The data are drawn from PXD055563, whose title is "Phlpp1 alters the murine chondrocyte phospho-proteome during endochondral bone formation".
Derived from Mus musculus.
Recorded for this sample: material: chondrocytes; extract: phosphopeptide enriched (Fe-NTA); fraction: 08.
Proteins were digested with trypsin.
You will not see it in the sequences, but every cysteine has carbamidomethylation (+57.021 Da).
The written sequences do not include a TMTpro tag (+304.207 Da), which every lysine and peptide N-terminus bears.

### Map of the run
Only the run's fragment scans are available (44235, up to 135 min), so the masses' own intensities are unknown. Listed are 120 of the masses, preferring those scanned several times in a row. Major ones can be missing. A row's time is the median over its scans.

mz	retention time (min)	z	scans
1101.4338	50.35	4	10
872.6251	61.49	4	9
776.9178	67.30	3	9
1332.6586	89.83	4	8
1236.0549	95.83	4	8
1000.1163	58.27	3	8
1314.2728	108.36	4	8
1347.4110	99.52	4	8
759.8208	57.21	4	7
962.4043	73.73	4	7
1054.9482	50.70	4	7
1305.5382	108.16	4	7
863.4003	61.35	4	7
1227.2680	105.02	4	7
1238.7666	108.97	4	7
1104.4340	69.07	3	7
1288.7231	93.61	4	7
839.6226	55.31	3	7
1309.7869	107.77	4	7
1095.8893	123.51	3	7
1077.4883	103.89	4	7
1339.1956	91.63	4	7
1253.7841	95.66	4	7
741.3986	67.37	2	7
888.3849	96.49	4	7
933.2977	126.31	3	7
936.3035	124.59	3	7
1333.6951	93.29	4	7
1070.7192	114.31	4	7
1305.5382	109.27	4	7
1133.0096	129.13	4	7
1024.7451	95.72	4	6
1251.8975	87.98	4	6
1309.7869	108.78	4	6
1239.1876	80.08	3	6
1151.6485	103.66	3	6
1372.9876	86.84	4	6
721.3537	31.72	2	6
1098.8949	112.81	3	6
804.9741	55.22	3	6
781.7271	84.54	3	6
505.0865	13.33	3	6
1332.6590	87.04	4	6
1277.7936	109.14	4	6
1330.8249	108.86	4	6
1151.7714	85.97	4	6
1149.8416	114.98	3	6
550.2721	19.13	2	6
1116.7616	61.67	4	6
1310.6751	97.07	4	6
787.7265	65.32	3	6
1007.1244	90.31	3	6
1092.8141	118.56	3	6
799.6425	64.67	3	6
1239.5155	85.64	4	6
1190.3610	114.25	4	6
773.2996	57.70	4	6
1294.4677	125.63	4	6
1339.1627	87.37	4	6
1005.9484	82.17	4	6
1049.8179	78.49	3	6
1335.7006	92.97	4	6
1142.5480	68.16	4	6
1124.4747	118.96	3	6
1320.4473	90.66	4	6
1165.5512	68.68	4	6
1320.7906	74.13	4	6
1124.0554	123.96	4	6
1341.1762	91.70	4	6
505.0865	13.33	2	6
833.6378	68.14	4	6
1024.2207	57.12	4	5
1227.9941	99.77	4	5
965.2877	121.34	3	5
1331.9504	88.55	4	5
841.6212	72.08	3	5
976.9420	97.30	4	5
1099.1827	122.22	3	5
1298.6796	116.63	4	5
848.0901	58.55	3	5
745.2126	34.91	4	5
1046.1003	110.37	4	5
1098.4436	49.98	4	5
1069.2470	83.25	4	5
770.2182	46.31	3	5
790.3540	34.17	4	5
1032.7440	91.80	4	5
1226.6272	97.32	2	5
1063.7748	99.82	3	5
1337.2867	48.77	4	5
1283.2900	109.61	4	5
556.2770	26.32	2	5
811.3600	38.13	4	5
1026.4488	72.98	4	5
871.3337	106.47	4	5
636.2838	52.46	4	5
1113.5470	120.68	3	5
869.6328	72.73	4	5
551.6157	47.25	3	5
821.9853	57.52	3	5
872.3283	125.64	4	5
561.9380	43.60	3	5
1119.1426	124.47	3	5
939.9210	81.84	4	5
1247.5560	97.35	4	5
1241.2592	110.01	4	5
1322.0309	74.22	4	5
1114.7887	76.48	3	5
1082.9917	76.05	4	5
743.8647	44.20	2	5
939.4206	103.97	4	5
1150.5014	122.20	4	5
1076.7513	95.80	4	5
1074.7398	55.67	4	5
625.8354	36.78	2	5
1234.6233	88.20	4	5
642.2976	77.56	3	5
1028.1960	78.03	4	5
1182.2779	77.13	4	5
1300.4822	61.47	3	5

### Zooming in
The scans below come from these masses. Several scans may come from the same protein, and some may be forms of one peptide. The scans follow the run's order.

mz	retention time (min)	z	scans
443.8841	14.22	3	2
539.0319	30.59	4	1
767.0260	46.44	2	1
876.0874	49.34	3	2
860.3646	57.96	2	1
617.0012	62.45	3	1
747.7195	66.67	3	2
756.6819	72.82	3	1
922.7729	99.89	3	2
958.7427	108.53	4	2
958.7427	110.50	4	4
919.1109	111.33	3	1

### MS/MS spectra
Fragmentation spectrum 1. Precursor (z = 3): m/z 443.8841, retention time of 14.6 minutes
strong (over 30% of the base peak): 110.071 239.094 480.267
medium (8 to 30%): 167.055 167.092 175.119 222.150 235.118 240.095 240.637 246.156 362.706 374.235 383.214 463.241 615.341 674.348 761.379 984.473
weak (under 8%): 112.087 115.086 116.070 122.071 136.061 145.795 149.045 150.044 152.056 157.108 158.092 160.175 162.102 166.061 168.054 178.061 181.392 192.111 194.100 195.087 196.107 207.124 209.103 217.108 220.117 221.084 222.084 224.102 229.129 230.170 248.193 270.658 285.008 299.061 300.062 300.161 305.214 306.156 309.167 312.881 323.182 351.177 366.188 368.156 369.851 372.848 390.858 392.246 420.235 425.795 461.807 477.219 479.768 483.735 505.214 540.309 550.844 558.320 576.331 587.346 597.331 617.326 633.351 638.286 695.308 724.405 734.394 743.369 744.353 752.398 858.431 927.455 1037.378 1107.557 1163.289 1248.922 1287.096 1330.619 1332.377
Possible sequences:
1. S(ph)PSGHPHAR (0.99)
Source protein: Palladin (Palld, Q9ET54)
Marked peaks:
- 480.27: y4
- 110.07: imm. H
- 235.12: HP internal
- 615.34: b4-H3PO4
- 175.12: y1
- 383.21: y3
- 761.38: y7
- 246.16: y2
- 167.09: GH-CO internal
- 463.24: y4-NH3
- 240.64: y4++
- 674.35: y6
- 558.32: b3-H3PO4
- 366.19: y3-NH3
- 192.11: y3++
- 858.43: y8
- 209.10: HA internal
- 207.12: HP-CO internal
- 195.09: GH internal
- 638.29: b3-H2O
- 112.09: imm. R-NH3
- 617.33: y5
- 309.17: y5++
- 158.09: y1-NH3
- 305.21: tag ion
- 306.16: PHA internal
- 743.37: y7-H2O
- 157.11: y1-H2O
- 695.31: b4-H2O
- 752.40: b5-H3PO4
- 744.35: y7-NH3
- 229.13: y2-NH3

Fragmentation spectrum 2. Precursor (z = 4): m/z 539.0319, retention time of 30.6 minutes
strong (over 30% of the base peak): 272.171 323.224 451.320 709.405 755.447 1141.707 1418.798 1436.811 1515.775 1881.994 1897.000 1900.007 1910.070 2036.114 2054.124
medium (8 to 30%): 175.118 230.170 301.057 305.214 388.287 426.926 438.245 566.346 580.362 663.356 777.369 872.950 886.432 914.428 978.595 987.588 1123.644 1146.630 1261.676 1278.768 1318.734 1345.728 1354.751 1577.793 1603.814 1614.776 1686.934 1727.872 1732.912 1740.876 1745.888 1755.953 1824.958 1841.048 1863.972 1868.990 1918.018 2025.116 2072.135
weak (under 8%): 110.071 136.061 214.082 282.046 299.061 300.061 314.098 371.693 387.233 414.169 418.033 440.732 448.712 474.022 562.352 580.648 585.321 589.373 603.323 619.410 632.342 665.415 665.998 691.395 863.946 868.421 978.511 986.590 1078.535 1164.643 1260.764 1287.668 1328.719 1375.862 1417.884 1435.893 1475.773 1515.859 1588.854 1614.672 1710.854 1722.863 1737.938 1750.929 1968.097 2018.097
Possible sequences:
1. SGSGS(ph)DHKEEK (0.40)
2. SGS(ph)GSDHKEEK (0.25)
3. S(ph)GSGSDHKEEK (0.20)
The doubt is over which residue is modified.
Source protein: Inositol hexakisphosphate kinase 1 (Ip6k1, Q6PD10)
Marked peaks under the best match:
- 1141.71: y4
- 451.32: y1
- 709.41: y3
- 305.21: tag ion
- 580.36: y2
- 914.43: b7-H3PO4
- 1278.77: y5
- 777.37: b6-H3PO4
- 426.93: y5+++
- 1475.77: b9-H3PO4
- 110.07: imm. H
- 691.40: y3-H2O
- 1260.76: y5-H2O
- 562.35: y2-H2O

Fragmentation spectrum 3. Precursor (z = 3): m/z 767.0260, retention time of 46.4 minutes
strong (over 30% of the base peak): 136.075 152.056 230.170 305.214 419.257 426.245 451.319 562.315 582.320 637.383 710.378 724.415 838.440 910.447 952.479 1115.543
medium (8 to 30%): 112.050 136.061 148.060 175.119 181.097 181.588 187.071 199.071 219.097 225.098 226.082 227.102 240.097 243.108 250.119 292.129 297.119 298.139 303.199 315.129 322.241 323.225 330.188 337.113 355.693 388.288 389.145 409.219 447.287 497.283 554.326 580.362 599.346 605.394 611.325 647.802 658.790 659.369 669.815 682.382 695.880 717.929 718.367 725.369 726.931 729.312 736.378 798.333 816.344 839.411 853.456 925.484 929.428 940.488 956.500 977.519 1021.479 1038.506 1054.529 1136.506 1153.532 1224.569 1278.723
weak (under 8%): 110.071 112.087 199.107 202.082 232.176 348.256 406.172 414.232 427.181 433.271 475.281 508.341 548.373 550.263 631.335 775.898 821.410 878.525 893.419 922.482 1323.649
Possible sequences:
1. TS(ph)SSSLQADQANNNAPGPR (0.60)
2. TSS(ph)SSLQADQANNNAPGPR (0.15)
3. T(ph)SSSSLQADQANNNAPGPR (0.15)
4. TSSS(ph)SLQADQANNNAPGPR (0.05)
The doubt is over which residue is modified.
Source protein: Palmitoyltransferase ZDHHC8 (Zdhhc8, Q5Y5T5)
Marked peaks under the best match:
- 562.32: b3-H3PO4
- 426.25: y4
- 305.21: tag ion
- 910.45: y9
- 1038.51: y10
- 409.22: y4-NH3
- 1153.53: y11
- 816.34: b5-H2O
- 175.12: y1
- 839.41: y8
- 1224.57: y12
- 736.38: b5-H3PO4
- 929.43: b6-H2O
- 1021.48: y10-NH3
- 497.28: y5
- 725.37: y7
- 977.52: b7-H3PO4
- 729.31: b4-H2O
- 611.33: y6
- 315.13: QAD internal
- 1136.51: y11-NH3
- 112.09: imm. R-NH3
- 475.28: b2-H3PO4
- 893.42: y9-NH3

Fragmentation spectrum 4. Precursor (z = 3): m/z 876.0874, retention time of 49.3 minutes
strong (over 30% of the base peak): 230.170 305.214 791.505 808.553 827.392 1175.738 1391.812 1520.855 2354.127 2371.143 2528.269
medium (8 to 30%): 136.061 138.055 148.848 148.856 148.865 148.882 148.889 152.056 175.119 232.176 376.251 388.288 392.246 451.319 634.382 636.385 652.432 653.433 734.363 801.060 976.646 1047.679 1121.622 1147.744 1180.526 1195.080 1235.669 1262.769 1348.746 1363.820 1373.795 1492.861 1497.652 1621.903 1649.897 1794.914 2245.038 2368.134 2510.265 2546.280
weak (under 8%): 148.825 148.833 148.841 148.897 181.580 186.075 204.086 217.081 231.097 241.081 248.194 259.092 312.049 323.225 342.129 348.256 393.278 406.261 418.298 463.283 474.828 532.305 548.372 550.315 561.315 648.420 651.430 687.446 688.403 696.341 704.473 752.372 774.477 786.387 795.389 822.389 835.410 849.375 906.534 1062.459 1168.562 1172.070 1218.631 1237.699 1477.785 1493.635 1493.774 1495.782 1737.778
Possible sequences:
1. SASS(ph)DTSEELNSQDSPKR (0.40)
2. SASSDT(ph)SEELNSQDSPKR (0.40)
3. SASSDTS(ph)EELNSQDSPKR (0.15)
The doubt is over which residue is modified.
Source protein: Na(+)/H(+) exchange regulatory cofactor NHE-RF1 (Nherf1, P70441)
Marked peaks under the best match:
- 791.51: y4
- 305.21: tag ion
- 175.12: y1
- 1348.75: y9
- 1235.67: y8
- 1794.91: y13
- 392.25: b1
- 734.36: b5-H3PO4
- 1180.53: b9-H3PO4
- 1121.62: y7
- 704.47: y3
- 532.31: b3-H2O
- 1477.79: y10
- 835.41: b6-H3PO4
- 463.28: b2
- 906.53: y5
- 774.48: y4-NH3
- 687.45: y3-NH3
- 561.32: y7++
- 550.32: b3
- 1218.63: y8-NH3
- 1737.78: b14-H3PO4

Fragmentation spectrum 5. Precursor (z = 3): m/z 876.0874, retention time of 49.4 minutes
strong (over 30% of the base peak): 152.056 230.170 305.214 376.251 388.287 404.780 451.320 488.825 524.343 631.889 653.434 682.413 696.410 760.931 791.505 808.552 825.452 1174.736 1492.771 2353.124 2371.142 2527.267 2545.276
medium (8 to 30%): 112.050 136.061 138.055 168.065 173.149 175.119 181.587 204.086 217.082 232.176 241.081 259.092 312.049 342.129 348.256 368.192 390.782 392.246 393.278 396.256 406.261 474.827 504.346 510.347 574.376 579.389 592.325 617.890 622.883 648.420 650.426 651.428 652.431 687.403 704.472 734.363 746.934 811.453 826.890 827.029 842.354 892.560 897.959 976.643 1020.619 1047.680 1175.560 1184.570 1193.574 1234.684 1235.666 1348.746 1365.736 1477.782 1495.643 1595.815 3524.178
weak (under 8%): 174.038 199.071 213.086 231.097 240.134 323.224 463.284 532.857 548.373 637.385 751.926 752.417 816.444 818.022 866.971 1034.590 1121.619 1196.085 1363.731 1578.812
Possible sequences:
1. SAS(ph)SDTSEELNSQDSPKR (0.55)
2. SASS(ph)DTSEELNSQDSPKR (0.35)
The doubt is over which residue is modified.
Source protein: Na(+)/H(+) exchange regulatory cofactor NHE-RF1 (Nherf1, P70441)
Marked peaks under the best match:
- 305.21: tag ion
- 791.51: y4
- 175.12: y1
- 396.26: y4++
- 734.36: b5-H3PO4
- 897.96: y13++
- 1235.67: y8
- 392.25: b1
- 704.47: y3
- 1477.78: y10
- 1348.75: y9
- 1034.59: y6
- 1121.62: y7
- 463.28: b2

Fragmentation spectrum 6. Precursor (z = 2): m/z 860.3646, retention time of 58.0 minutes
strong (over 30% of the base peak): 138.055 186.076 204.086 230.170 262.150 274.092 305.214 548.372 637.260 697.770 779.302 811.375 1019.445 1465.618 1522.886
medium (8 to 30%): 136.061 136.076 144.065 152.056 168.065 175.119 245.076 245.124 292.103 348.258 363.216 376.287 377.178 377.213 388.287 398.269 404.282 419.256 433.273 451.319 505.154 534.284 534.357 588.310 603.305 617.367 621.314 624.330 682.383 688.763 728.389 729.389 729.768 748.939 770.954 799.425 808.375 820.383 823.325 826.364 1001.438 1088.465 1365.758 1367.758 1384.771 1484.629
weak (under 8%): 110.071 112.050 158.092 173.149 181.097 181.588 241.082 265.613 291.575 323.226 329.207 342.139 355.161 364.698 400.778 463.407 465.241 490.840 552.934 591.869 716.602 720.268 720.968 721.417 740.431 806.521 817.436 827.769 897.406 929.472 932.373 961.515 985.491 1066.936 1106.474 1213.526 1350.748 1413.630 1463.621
Possible sequences:
1. NDS(ph)PVADMEDSR (0.99)
Source protein: Death-inducer obliterator 1 (Dido1, Q8C9B9)
Marked peaks:
- 262.15: y2
- 1019.45: y9
- 811.38: parent-H3PO4++
- 637.26: y5
- 305.21: tag ion
- 603.31: b3-H3PO4
- 799.43: b5-H3PO4
- 175.12: y1
- 1088.47: y10-H3PO4
- 534.28: b2
- 377.18: y3
- 419.26: b1
- 1001.44: y9-H2O
- 823.33: y7
- 245.12: y2-NH3
- 985.49: b7-H3PO4
- 158.09: y1-NH3
- 897.41: b5

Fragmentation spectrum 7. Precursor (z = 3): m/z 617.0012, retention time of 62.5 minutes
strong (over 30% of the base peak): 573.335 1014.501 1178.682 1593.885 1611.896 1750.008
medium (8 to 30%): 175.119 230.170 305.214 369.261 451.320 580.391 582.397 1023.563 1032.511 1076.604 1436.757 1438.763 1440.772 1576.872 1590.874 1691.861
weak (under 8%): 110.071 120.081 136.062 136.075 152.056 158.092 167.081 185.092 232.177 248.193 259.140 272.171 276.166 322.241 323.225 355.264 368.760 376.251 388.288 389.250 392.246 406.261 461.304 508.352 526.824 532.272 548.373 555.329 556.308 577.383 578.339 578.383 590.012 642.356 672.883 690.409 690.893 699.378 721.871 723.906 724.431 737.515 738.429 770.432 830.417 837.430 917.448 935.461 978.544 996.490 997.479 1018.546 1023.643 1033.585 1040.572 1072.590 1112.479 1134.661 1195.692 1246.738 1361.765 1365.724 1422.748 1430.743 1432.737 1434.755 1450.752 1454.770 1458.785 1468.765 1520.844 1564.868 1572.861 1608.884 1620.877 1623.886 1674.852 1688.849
Possible sequences:
1. KPSMGS(ph)PSLTR (0.99)
Source protein: Tubby-related protein 4 (Tulp4, Q9JIL5)
Marked peaks:
- 1178.68: b6-H3PO4
- 573.34: y5
- 1014.50: y10-H3PO4
- 369.26: b1++
- 175.12: y1
- 305.21: tag ion
- 555.33: b5++
- 276.17: y2
- 526.82: b4++
- 699.38: y7-H3PO4
- 461.30: b3++
- 737.52: b1
- 389.25: y3
- 259.14: y2-NH3
- 1112.48: y10
- 556.31: y5-NH3
- 917.45: y9-H3PO4
- 830.42: y8-H3PO4
- 158.09: y1-NH3
- 721.87: b8-H2O++
- 642.36: y6-H3PO4
- 738.43: b9-H3PO4++

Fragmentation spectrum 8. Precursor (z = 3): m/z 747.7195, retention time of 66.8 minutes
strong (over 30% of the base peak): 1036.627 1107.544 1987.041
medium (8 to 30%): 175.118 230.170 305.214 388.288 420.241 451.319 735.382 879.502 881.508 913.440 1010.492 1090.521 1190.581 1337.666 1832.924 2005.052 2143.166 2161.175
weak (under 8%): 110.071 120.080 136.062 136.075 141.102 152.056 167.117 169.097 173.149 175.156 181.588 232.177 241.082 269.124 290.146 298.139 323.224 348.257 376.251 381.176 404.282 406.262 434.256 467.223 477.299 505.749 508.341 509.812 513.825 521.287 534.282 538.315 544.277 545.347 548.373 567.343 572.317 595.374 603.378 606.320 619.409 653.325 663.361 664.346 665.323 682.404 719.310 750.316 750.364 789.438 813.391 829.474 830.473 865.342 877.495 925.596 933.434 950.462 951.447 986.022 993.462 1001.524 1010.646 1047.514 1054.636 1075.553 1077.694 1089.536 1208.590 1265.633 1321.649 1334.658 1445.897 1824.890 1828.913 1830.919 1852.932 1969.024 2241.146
Possible sequences:
1. ESKT(ph)PPPYSVYER (0.98)
Source protein: Dedicator of cytokinesis protein 4 (Dock4, P59764)
Marked peaks:
- 1107.54: y9
- 1036.63: b4-H3PO4
- 175.12: y1
- 305.21: tag ion
- 1010.49: y8
- 913.44: y7
- 1090.52: y9-NH3
- 1190.58: y10-H3PO4
- 136.08: imm. Y
- 434.26: b1
- 2241.15: parent
- 1089.54: y9-H2O
- 925.60: a3
- 477.30: b3++
- 467.22: y3
- 406.26: a1
- 653.33: y5
- 521.29: b2
- 567.34: b5-H3PO4++
- 993.46: y8-NH3
- 505.75: y8++
- 789.44: b9-H3PO4++
- 544.28: PPYSV internal

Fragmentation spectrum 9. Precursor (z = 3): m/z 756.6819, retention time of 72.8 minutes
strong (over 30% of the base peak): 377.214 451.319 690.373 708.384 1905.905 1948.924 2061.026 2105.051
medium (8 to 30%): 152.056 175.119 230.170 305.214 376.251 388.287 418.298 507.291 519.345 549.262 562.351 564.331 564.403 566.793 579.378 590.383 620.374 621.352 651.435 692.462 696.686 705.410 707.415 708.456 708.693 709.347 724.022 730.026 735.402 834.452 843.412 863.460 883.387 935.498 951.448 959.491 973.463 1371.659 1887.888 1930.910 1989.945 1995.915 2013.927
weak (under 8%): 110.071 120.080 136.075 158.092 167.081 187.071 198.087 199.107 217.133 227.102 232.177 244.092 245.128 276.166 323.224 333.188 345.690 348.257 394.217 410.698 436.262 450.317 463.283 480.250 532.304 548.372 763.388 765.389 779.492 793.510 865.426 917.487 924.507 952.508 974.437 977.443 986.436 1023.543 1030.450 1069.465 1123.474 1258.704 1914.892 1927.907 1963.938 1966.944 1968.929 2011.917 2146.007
Possible sequences:
1. AMLDQLM(ox)GTS(ph)RDGDTTR (0.75)
2. AMLDQLM(ox)GT(ph)SRDGDTTR (0.25)
The doubt is over which residue is modified.
Source protein: Putative RNA-binding protein Luc7-like 2 (Luc7l2, Q7TNC4)
Marked peaks under the best match:
- 377.21: y3
- 735.40: b4
- 175.12: y1
- 305.21: tag ion
- 549.26: y5
- 863.46: b5
- 724.02: parent-H3PO4+++
- 507.29: b2
- 620.37: b3
- 376.25: b1
- 348.26: a1
- 410.70: y7++
- 276.17: y2
- 158.09: y1-NH3

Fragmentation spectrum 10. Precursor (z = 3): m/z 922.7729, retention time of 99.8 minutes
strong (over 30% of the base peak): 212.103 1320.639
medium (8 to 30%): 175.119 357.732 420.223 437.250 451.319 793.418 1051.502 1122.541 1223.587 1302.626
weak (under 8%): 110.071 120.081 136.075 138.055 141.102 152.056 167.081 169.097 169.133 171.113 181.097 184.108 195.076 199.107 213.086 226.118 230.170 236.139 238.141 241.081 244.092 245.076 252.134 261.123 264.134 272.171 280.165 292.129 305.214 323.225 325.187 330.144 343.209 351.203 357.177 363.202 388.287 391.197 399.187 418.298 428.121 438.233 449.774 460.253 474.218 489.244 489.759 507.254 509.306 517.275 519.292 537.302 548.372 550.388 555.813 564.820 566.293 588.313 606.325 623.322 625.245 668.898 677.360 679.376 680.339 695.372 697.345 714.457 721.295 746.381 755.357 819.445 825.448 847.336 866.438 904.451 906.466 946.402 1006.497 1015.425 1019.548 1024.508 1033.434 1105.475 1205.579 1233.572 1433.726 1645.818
Possible sequences: unknown

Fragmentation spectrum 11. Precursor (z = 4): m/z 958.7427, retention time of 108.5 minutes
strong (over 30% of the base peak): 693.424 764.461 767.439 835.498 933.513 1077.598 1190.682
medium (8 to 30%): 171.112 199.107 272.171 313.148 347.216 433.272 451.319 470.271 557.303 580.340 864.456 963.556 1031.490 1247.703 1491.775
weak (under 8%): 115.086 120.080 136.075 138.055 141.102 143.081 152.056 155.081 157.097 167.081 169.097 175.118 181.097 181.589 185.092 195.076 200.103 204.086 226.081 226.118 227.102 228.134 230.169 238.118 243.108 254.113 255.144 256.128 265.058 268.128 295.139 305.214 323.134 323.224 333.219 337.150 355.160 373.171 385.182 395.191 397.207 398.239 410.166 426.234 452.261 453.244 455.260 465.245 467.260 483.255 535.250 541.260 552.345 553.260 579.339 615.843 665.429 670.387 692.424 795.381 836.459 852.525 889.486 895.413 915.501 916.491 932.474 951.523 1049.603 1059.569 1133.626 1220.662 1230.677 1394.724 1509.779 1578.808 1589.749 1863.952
Possible sequences:
1. QFIAAQNLGPASGLPTPTSSPSSSSLPS(ph)PLSPTPR (0.99)
Source protein: Palladin (Palld, Q9ET54)
Marked peaks:
- 933.51: y9-H3PO4
- 764.46: b4
- 1190.68: b8
- 693.42: b3
- 835.50: b5
- 1077.60: b7
- 767.44: y7
- 580.34: b2
- 1247.70: b9
- 470.27: y4
- 557.30: y5
- 1031.49: y9
- 963.56: b6
- 1491.78: y15-H3PO4
- 433.27: b1
- 313.15: GPAS internal
- 199.11: PT internal
- 171.11: LG internal
- 272.17: y2
- 1133.63: y11-H3PO4
- 167.08: SP-H2O internal
- 243.11: QN internal
- 1589.75: y15
- 305.21: tag ion
- 670.39: y6
- 265.06: PS(ph) internal
- 175.12: y1
- 120.08: imm. F
- 426.23: PASGL internal
- 255.14: y2-NH3
- 256.13: PAS internal
- 228.13: NL internal
- 1230.68: b9-NH3
- 373.17: PTSS internal
- 185.09: SP internal
- 1220.66: y12-H3PO4
- 181.10: PT-H2O internal
- 665.43: a3
- 238.12: PAS-H2O internal
- 836.46: y8-H3PO4
- 1863.95: y19-H3PO4
- 467.26: y9-H3PO4++
- 141.10: PA-CO internal
- 552.35: a2
- 226.12: GPA internal
- 169.10: PA internal
- 200.10: AQ internal
- 932.47: y19-H3PO4++
- 452.26: y4-H2O
- 1394.72: y14-H3PO4
- 143.08: AA internal
- 157.10: SP-CO internal
- 1578.81: y16-H3PO4
- 795.38: y15++
- 155.08: GP internal
- 453.24: y4-NH3
- 115.09: AA-CO internal
- 397.21: PTPT internal
- 1049.60: a7
- 385.18: AAQN internal

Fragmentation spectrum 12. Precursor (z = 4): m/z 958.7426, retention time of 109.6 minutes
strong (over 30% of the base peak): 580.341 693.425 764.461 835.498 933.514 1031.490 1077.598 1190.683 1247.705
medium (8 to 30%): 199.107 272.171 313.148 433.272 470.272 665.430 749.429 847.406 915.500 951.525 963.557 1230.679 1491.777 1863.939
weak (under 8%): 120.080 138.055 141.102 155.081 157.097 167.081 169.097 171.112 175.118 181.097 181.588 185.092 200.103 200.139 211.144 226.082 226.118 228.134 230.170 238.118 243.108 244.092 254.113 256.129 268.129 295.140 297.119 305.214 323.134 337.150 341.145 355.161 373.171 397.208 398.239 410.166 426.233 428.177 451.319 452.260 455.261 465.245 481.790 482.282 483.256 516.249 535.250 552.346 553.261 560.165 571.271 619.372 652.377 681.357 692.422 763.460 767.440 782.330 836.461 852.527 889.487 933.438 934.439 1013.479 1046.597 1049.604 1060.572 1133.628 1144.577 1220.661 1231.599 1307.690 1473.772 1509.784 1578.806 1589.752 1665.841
Same precursor as scan 11. A modification may sit on another residue here, which would move the fragments between the two sites. Recurring here: scan 11's b7, b8, b9, y1, y2, y4, y9 and y15.
Possible sequences:
1. QFIAAQNLGPASGLPTPTSSPSSSSLPSPLS(ph)PTPR (0.99)
Source protein: Palladin (Palld, Q9ET54)
Marked peaks:
- 933.51: y9-H3PO4
- 764.46: b4
- 693.43: b3
- 1190.68: b8
- 835.50: b5
- 1077.60: b7
- 580.34: b2
- 1031.49: y9
- 1247.71: b9
- 470.27: y4
- 749.43: y7-H3PO4
- 963.56: b6
- 433.27: b1
- 1491.78: y15-H3PO4
- 847.41: y7
- 1230.68: b9-NH3
- 272.17: y2
- 665.43: a3
- 313.15: GPAS internal
- 1863.94: y19-H3PO4
- 199.11: PT internal
- 171.11: LG internal
- 1046.60: y10-H3PO4
- 1013.48: y9-H2O
- 1133.63: y11-H3PO4
- 185.09: SP internal
- 426.23: PASGL internal
- 836.46: y8-H3PO4
- 200.10: AQ internal
- 228.13: NL internal
- 243.11: QN internal
- 181.10: PT-H2O internal
- 1220.66: y12-H3PO4
- 1578.81: y16-H3PO4
- 1665.84: y17-H3PO4
- 1049.60: a7
- 256.13: PAS internal
- 238.12: PAS-H2O internal
- 175.12: y1
- 373.17: PTSS internal
- 167.08: SP-H2O internal
- 226.12: GPA internal
- 120.08: imm. F
- 1307.69: y13-H3PO4
- 1589.75: y15
- 516.25: y9++
- 157.10: SP-CO internal
- 1231.60: y11
- 169.10: PA internal
- 155.08: GP internal
- 141.10: PA-CO internal
- 934.44: y8
- 452.26: y4-H2O
- 305.21: tag ion
- 571.27: PTPTSS internal
- 652.38: y6-H3PO4
- 552.35: a2
- 1144.58: y10
- 397.21: PTPT internal
- 1060.57: b7-NH3
- 211.14: LP internal
- 200.14: NL-CO internal

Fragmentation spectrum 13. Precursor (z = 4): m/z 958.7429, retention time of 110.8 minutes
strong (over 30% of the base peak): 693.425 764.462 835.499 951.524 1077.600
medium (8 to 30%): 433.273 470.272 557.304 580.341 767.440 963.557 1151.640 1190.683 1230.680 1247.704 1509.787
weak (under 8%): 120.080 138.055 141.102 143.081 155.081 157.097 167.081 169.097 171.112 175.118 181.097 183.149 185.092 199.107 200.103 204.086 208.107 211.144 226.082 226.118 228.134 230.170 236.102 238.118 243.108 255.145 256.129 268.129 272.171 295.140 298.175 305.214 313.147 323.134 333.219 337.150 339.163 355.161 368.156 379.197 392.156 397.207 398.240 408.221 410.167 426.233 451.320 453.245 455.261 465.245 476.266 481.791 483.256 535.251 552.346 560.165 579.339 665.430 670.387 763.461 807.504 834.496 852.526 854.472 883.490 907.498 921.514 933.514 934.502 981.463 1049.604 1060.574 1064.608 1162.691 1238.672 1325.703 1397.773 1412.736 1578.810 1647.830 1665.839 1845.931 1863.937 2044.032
The same precursor as scan 11, but 2 min later. A modification may sit on another residue here, which would move the fragments between the two sites. Recurring here: that scan's b8, b9, y1, y2, y4, y5, y6 and y7.
Possible sequences:
1. QFIAAQNLGPASGLPTPTSS(ph)PSSSSLPSPLSPTPR (0.90)
2. QFIAAQNLGPASGLPTPTS(ph)SPSSSSLPSPLSPTPR (0.05)
The doubt is over which residue is modified.
Source protein: Palladin (Palld, Q9ET54)
Marked peaks under the best match:
- 951.52: y9
- 764.46: b4
- 693.43: b3
- 835.50: b5
- 1077.60: b7
- 1190.68: b8
- 580.34: b2
- 767.44: y7
- 963.56: b6
- 1247.70: b9
- 557.30: y5
- 433.27: b1
- 470.27: y4
- 1509.79: y15
- 1151.64: y11
- 1230.68: b9-NH3
- 1238.67: y12
- 313.15: GPAS internal
- 1064.61: y10
- 199.11: PT internal
- 1325.70: y13
- 854.47: y8
- 426.23: PASGL internal
- 272.17: y2
- 255.15: y2-NH3
- 665.43: a3
- 171.11: LG internal
- 933.51: y9-H2O
- 934.50: y9-NH3
- 1578.81: y16-H3PO4
- 200.10: AQ internal
- 256.13: PAS internal
- 169.10: PA internal
- 243.11: QN internal
- 397.21: PTPT internal
- 228.13: NL internal
- 181.10: PT-H2O internal
- 1412.74: y14
- 670.39: y6
- 183.15: LP-CO internal
- 185.09: PS internal
- 305.21: tag ion
- 120.08: imm. F
- 226.12: GPA internal
- 298.18: SLP internal
- 238.12: PAS-H2O internal
- 157.10: PS-CO internal
- 211.14: LP internal
- 155.08: GP internal
- 175.12: y1
- 167.08: PS-H2O internal
- 552.35: a2
- 1049.60: a7
- 1397.77: b11-H2O
- 141.10: PA-CO internal
- 143.08: AA internal
- 453.25: y4-NH3
- 1665.84: y17-H3PO4
- 1863.94: y19-H3PO4
- 807.50: a5
- 1162.69: a8
- 476.27: y9++
- 981.46: y19++
- 1060.57: b7-NH3

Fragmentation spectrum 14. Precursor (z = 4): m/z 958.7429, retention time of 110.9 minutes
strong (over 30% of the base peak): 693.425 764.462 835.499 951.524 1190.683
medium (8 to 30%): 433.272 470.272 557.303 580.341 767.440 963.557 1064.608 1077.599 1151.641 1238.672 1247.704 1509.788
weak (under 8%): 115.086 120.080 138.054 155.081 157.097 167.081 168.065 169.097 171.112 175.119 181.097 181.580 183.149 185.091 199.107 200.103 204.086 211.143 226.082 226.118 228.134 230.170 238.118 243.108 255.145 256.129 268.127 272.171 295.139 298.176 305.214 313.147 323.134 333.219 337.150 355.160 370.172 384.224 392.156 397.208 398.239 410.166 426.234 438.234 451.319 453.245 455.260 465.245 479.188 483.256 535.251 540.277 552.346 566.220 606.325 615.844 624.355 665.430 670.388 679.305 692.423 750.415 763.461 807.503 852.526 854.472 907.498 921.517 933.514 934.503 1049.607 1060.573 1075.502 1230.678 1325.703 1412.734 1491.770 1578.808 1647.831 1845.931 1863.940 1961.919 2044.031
The same precursor as scan 13 and at about the same time. Recurring here: that scan's y8, y9, y10, y11, y12, y13, y14 and y15.
Possible sequences:
1. QFIAAQNLGPASGLPTPTSS(ph)PSSSSLPSPLSPTPR (0.80)
2. QFIAAQNLGPASGLPTPTS(ph)SPSSSSLPSPLSPTPR (0.05)
The doubt is over which residue is modified.
Source protein: Palladin (Palld, Q9ET54)
Marked peaks under the best match:
- 951.52: y9
- 764.46: b4
- 693.43: b3
- 1190.68: b8
- 835.50: b5
- 1077.60: b7
- 580.34: b2
- 963.56: b6
- 767.44: y7
- 1247.70: b9
- 557.30: y5
- 433.27: b1
- 470.27: y4
- 1509.79: y15
- 1151.64: y11
- 1064.61: y10
- 1238.67: y12
- 199.11: PT internal
- 854.47: y8
- 1325.70: y13
- 384.22: y7++
- 171.11: LG internal
- 1230.68: b9-NH3
- 272.17: y2
- 255.15: y2-NH3
- 243.11: QN internal
- 1060.57: b7-NH3
- 665.43: a3
- 426.23: PASGL internal
- 183.15: LP-CO internal
- 185.09: PS internal
- 200.10: AQ internal
- 933.51: y9-H2O
- 934.50: y9-NH3
- 181.10: PT-H2O internal
- 120.08: imm. F
- 256.13: PAS internal
- 228.13: NL internal
- 175.12: y1
- 226.12: GPA internal
- 305.21: tag ion
- 155.08: GP internal
- 157.10: PS-CO internal
- 211.14: LP internal
- 397.21: PTPT internal
- 238.12: PAS-H2O internal
- 1412.73: y14
- 298.18: SLP internal
- 169.10: PA internal
- 552.35: a2
- 670.39: y6
- 1049.61: a7
- 1578.81: y16-H3PO4
- 807.50: a5
- 750.42: y7-NH3
- 1961.92: y19
- 1863.94: y19-H3PO4
- 453.25: y4-NH3
- 540.28: y5-NH3
- 1491.77: y15-H2O
- 167.08: PS-H2O internal

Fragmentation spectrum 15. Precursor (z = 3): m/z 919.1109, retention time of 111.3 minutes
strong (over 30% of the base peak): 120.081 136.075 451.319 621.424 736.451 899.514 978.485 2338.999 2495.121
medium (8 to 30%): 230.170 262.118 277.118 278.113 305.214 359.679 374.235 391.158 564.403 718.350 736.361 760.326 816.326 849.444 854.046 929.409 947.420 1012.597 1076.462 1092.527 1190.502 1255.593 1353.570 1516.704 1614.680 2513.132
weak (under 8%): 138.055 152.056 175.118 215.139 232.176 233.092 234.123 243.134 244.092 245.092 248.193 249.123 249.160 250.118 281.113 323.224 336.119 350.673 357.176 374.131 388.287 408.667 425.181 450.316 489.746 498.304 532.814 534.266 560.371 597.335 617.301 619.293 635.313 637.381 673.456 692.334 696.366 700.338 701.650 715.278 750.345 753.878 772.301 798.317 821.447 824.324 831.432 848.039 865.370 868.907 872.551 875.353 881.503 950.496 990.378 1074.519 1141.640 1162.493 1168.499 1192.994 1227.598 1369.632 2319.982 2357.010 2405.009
Possible sequences:
1. S(ph)CTTLENYNFELYDGLK (0.98)
Source protein: Neuropilin-2 (Nrp2, O35375)
Marked peaks:
- 451.32: y1
- 621.42: y3
- 736.45: y4
- 899.51: y5
- 978.49: b6-H3PO4
- 120.08: imm. F
- 136.08: imm. Y
- 1092.53: b7-H3PO4
- 1353.57: b8
- 849.44: b5-H3PO4
- 1255.59: b8-H3PO4
- 1076.46: b6
- 736.36: b4-H3PO4
- 305.21: tag ion
- 816.33: b4-H2O
- 1190.50: b7
- 929.41: b5-H2O
- 278.11: NY internal
- 1012.60: y6
- 564.40: y2
- 1516.70: b10-H3PO4
- 262.12: NF internal
- 391.16: NFE internal
- 277.12: FE internal
- 1614.68: b10
- 947.42: b5
- 831.43: y11-H2O++
- 234.12: NF-CO internal
- 243.13: LE internal
- 215.14: TL internal
- 250.12: NY-CO internal
- 1369.63: b9-H3PO4
- 534.27: b2-H3PO4
- 336.12: YDG internal
- 635.31: b3-H3PO4
- 715.28: b3-H2O
- 425.18: YNF internal
- 357.18: LEN internal
- 249.12: FE-CO internal
- 1141.64: y7
- 244.09: EN internal
- 881.50: y5-H2O

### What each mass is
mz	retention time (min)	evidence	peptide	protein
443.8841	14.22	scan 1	S(ph)PSGHPHAR	Palld
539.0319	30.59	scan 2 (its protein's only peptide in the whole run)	SGSGS(ph)DHKEEK (site uncertain)	Ip6k1 (rests on one peptide)
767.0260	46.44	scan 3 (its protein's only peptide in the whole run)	TS(ph)SSSLQADQANNNAPGPR (site uncertain)	Zdhhc8 (rests on one peptide)
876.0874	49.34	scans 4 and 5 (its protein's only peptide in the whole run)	SAS(ph)SDTSEELNSQDSPKR (site uncertain)	Nherf1 (rests on one peptide)
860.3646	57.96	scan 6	NDS(ph)PVADMEDSR	Dido1
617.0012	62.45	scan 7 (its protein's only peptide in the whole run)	KPSMGS(ph)PSLTR	Tulp4 (rests on one peptide)
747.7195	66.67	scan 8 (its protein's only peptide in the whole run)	ESKT(ph)PPPYSVYER	Dock4 (rests on one peptide)
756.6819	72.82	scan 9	AMLDQLM(ox)GTS(ph)RDGDTTR (site uncertain)	Luc7l2
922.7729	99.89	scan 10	unknown	-
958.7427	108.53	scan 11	QFIAAQNLGPASGLPTPTSSPSSSSLPS(ph)PLSPTPR	Palld
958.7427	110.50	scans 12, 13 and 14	QFIAAQNLGPASGLPTPTSSPSSSSLPSPLS(ph)PTPR	Palld
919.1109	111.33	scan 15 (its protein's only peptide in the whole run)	S(ph)CTTLENYNFELYDGLK	Nrp2 (rests on one peptide)

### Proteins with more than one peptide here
- Scans 1, 11, 12, 13 and 14: 2 peptides of Palladin (Palld, Q9ET54). These scans cover residues 752-786 and 1129-1137 of its 1408 residues.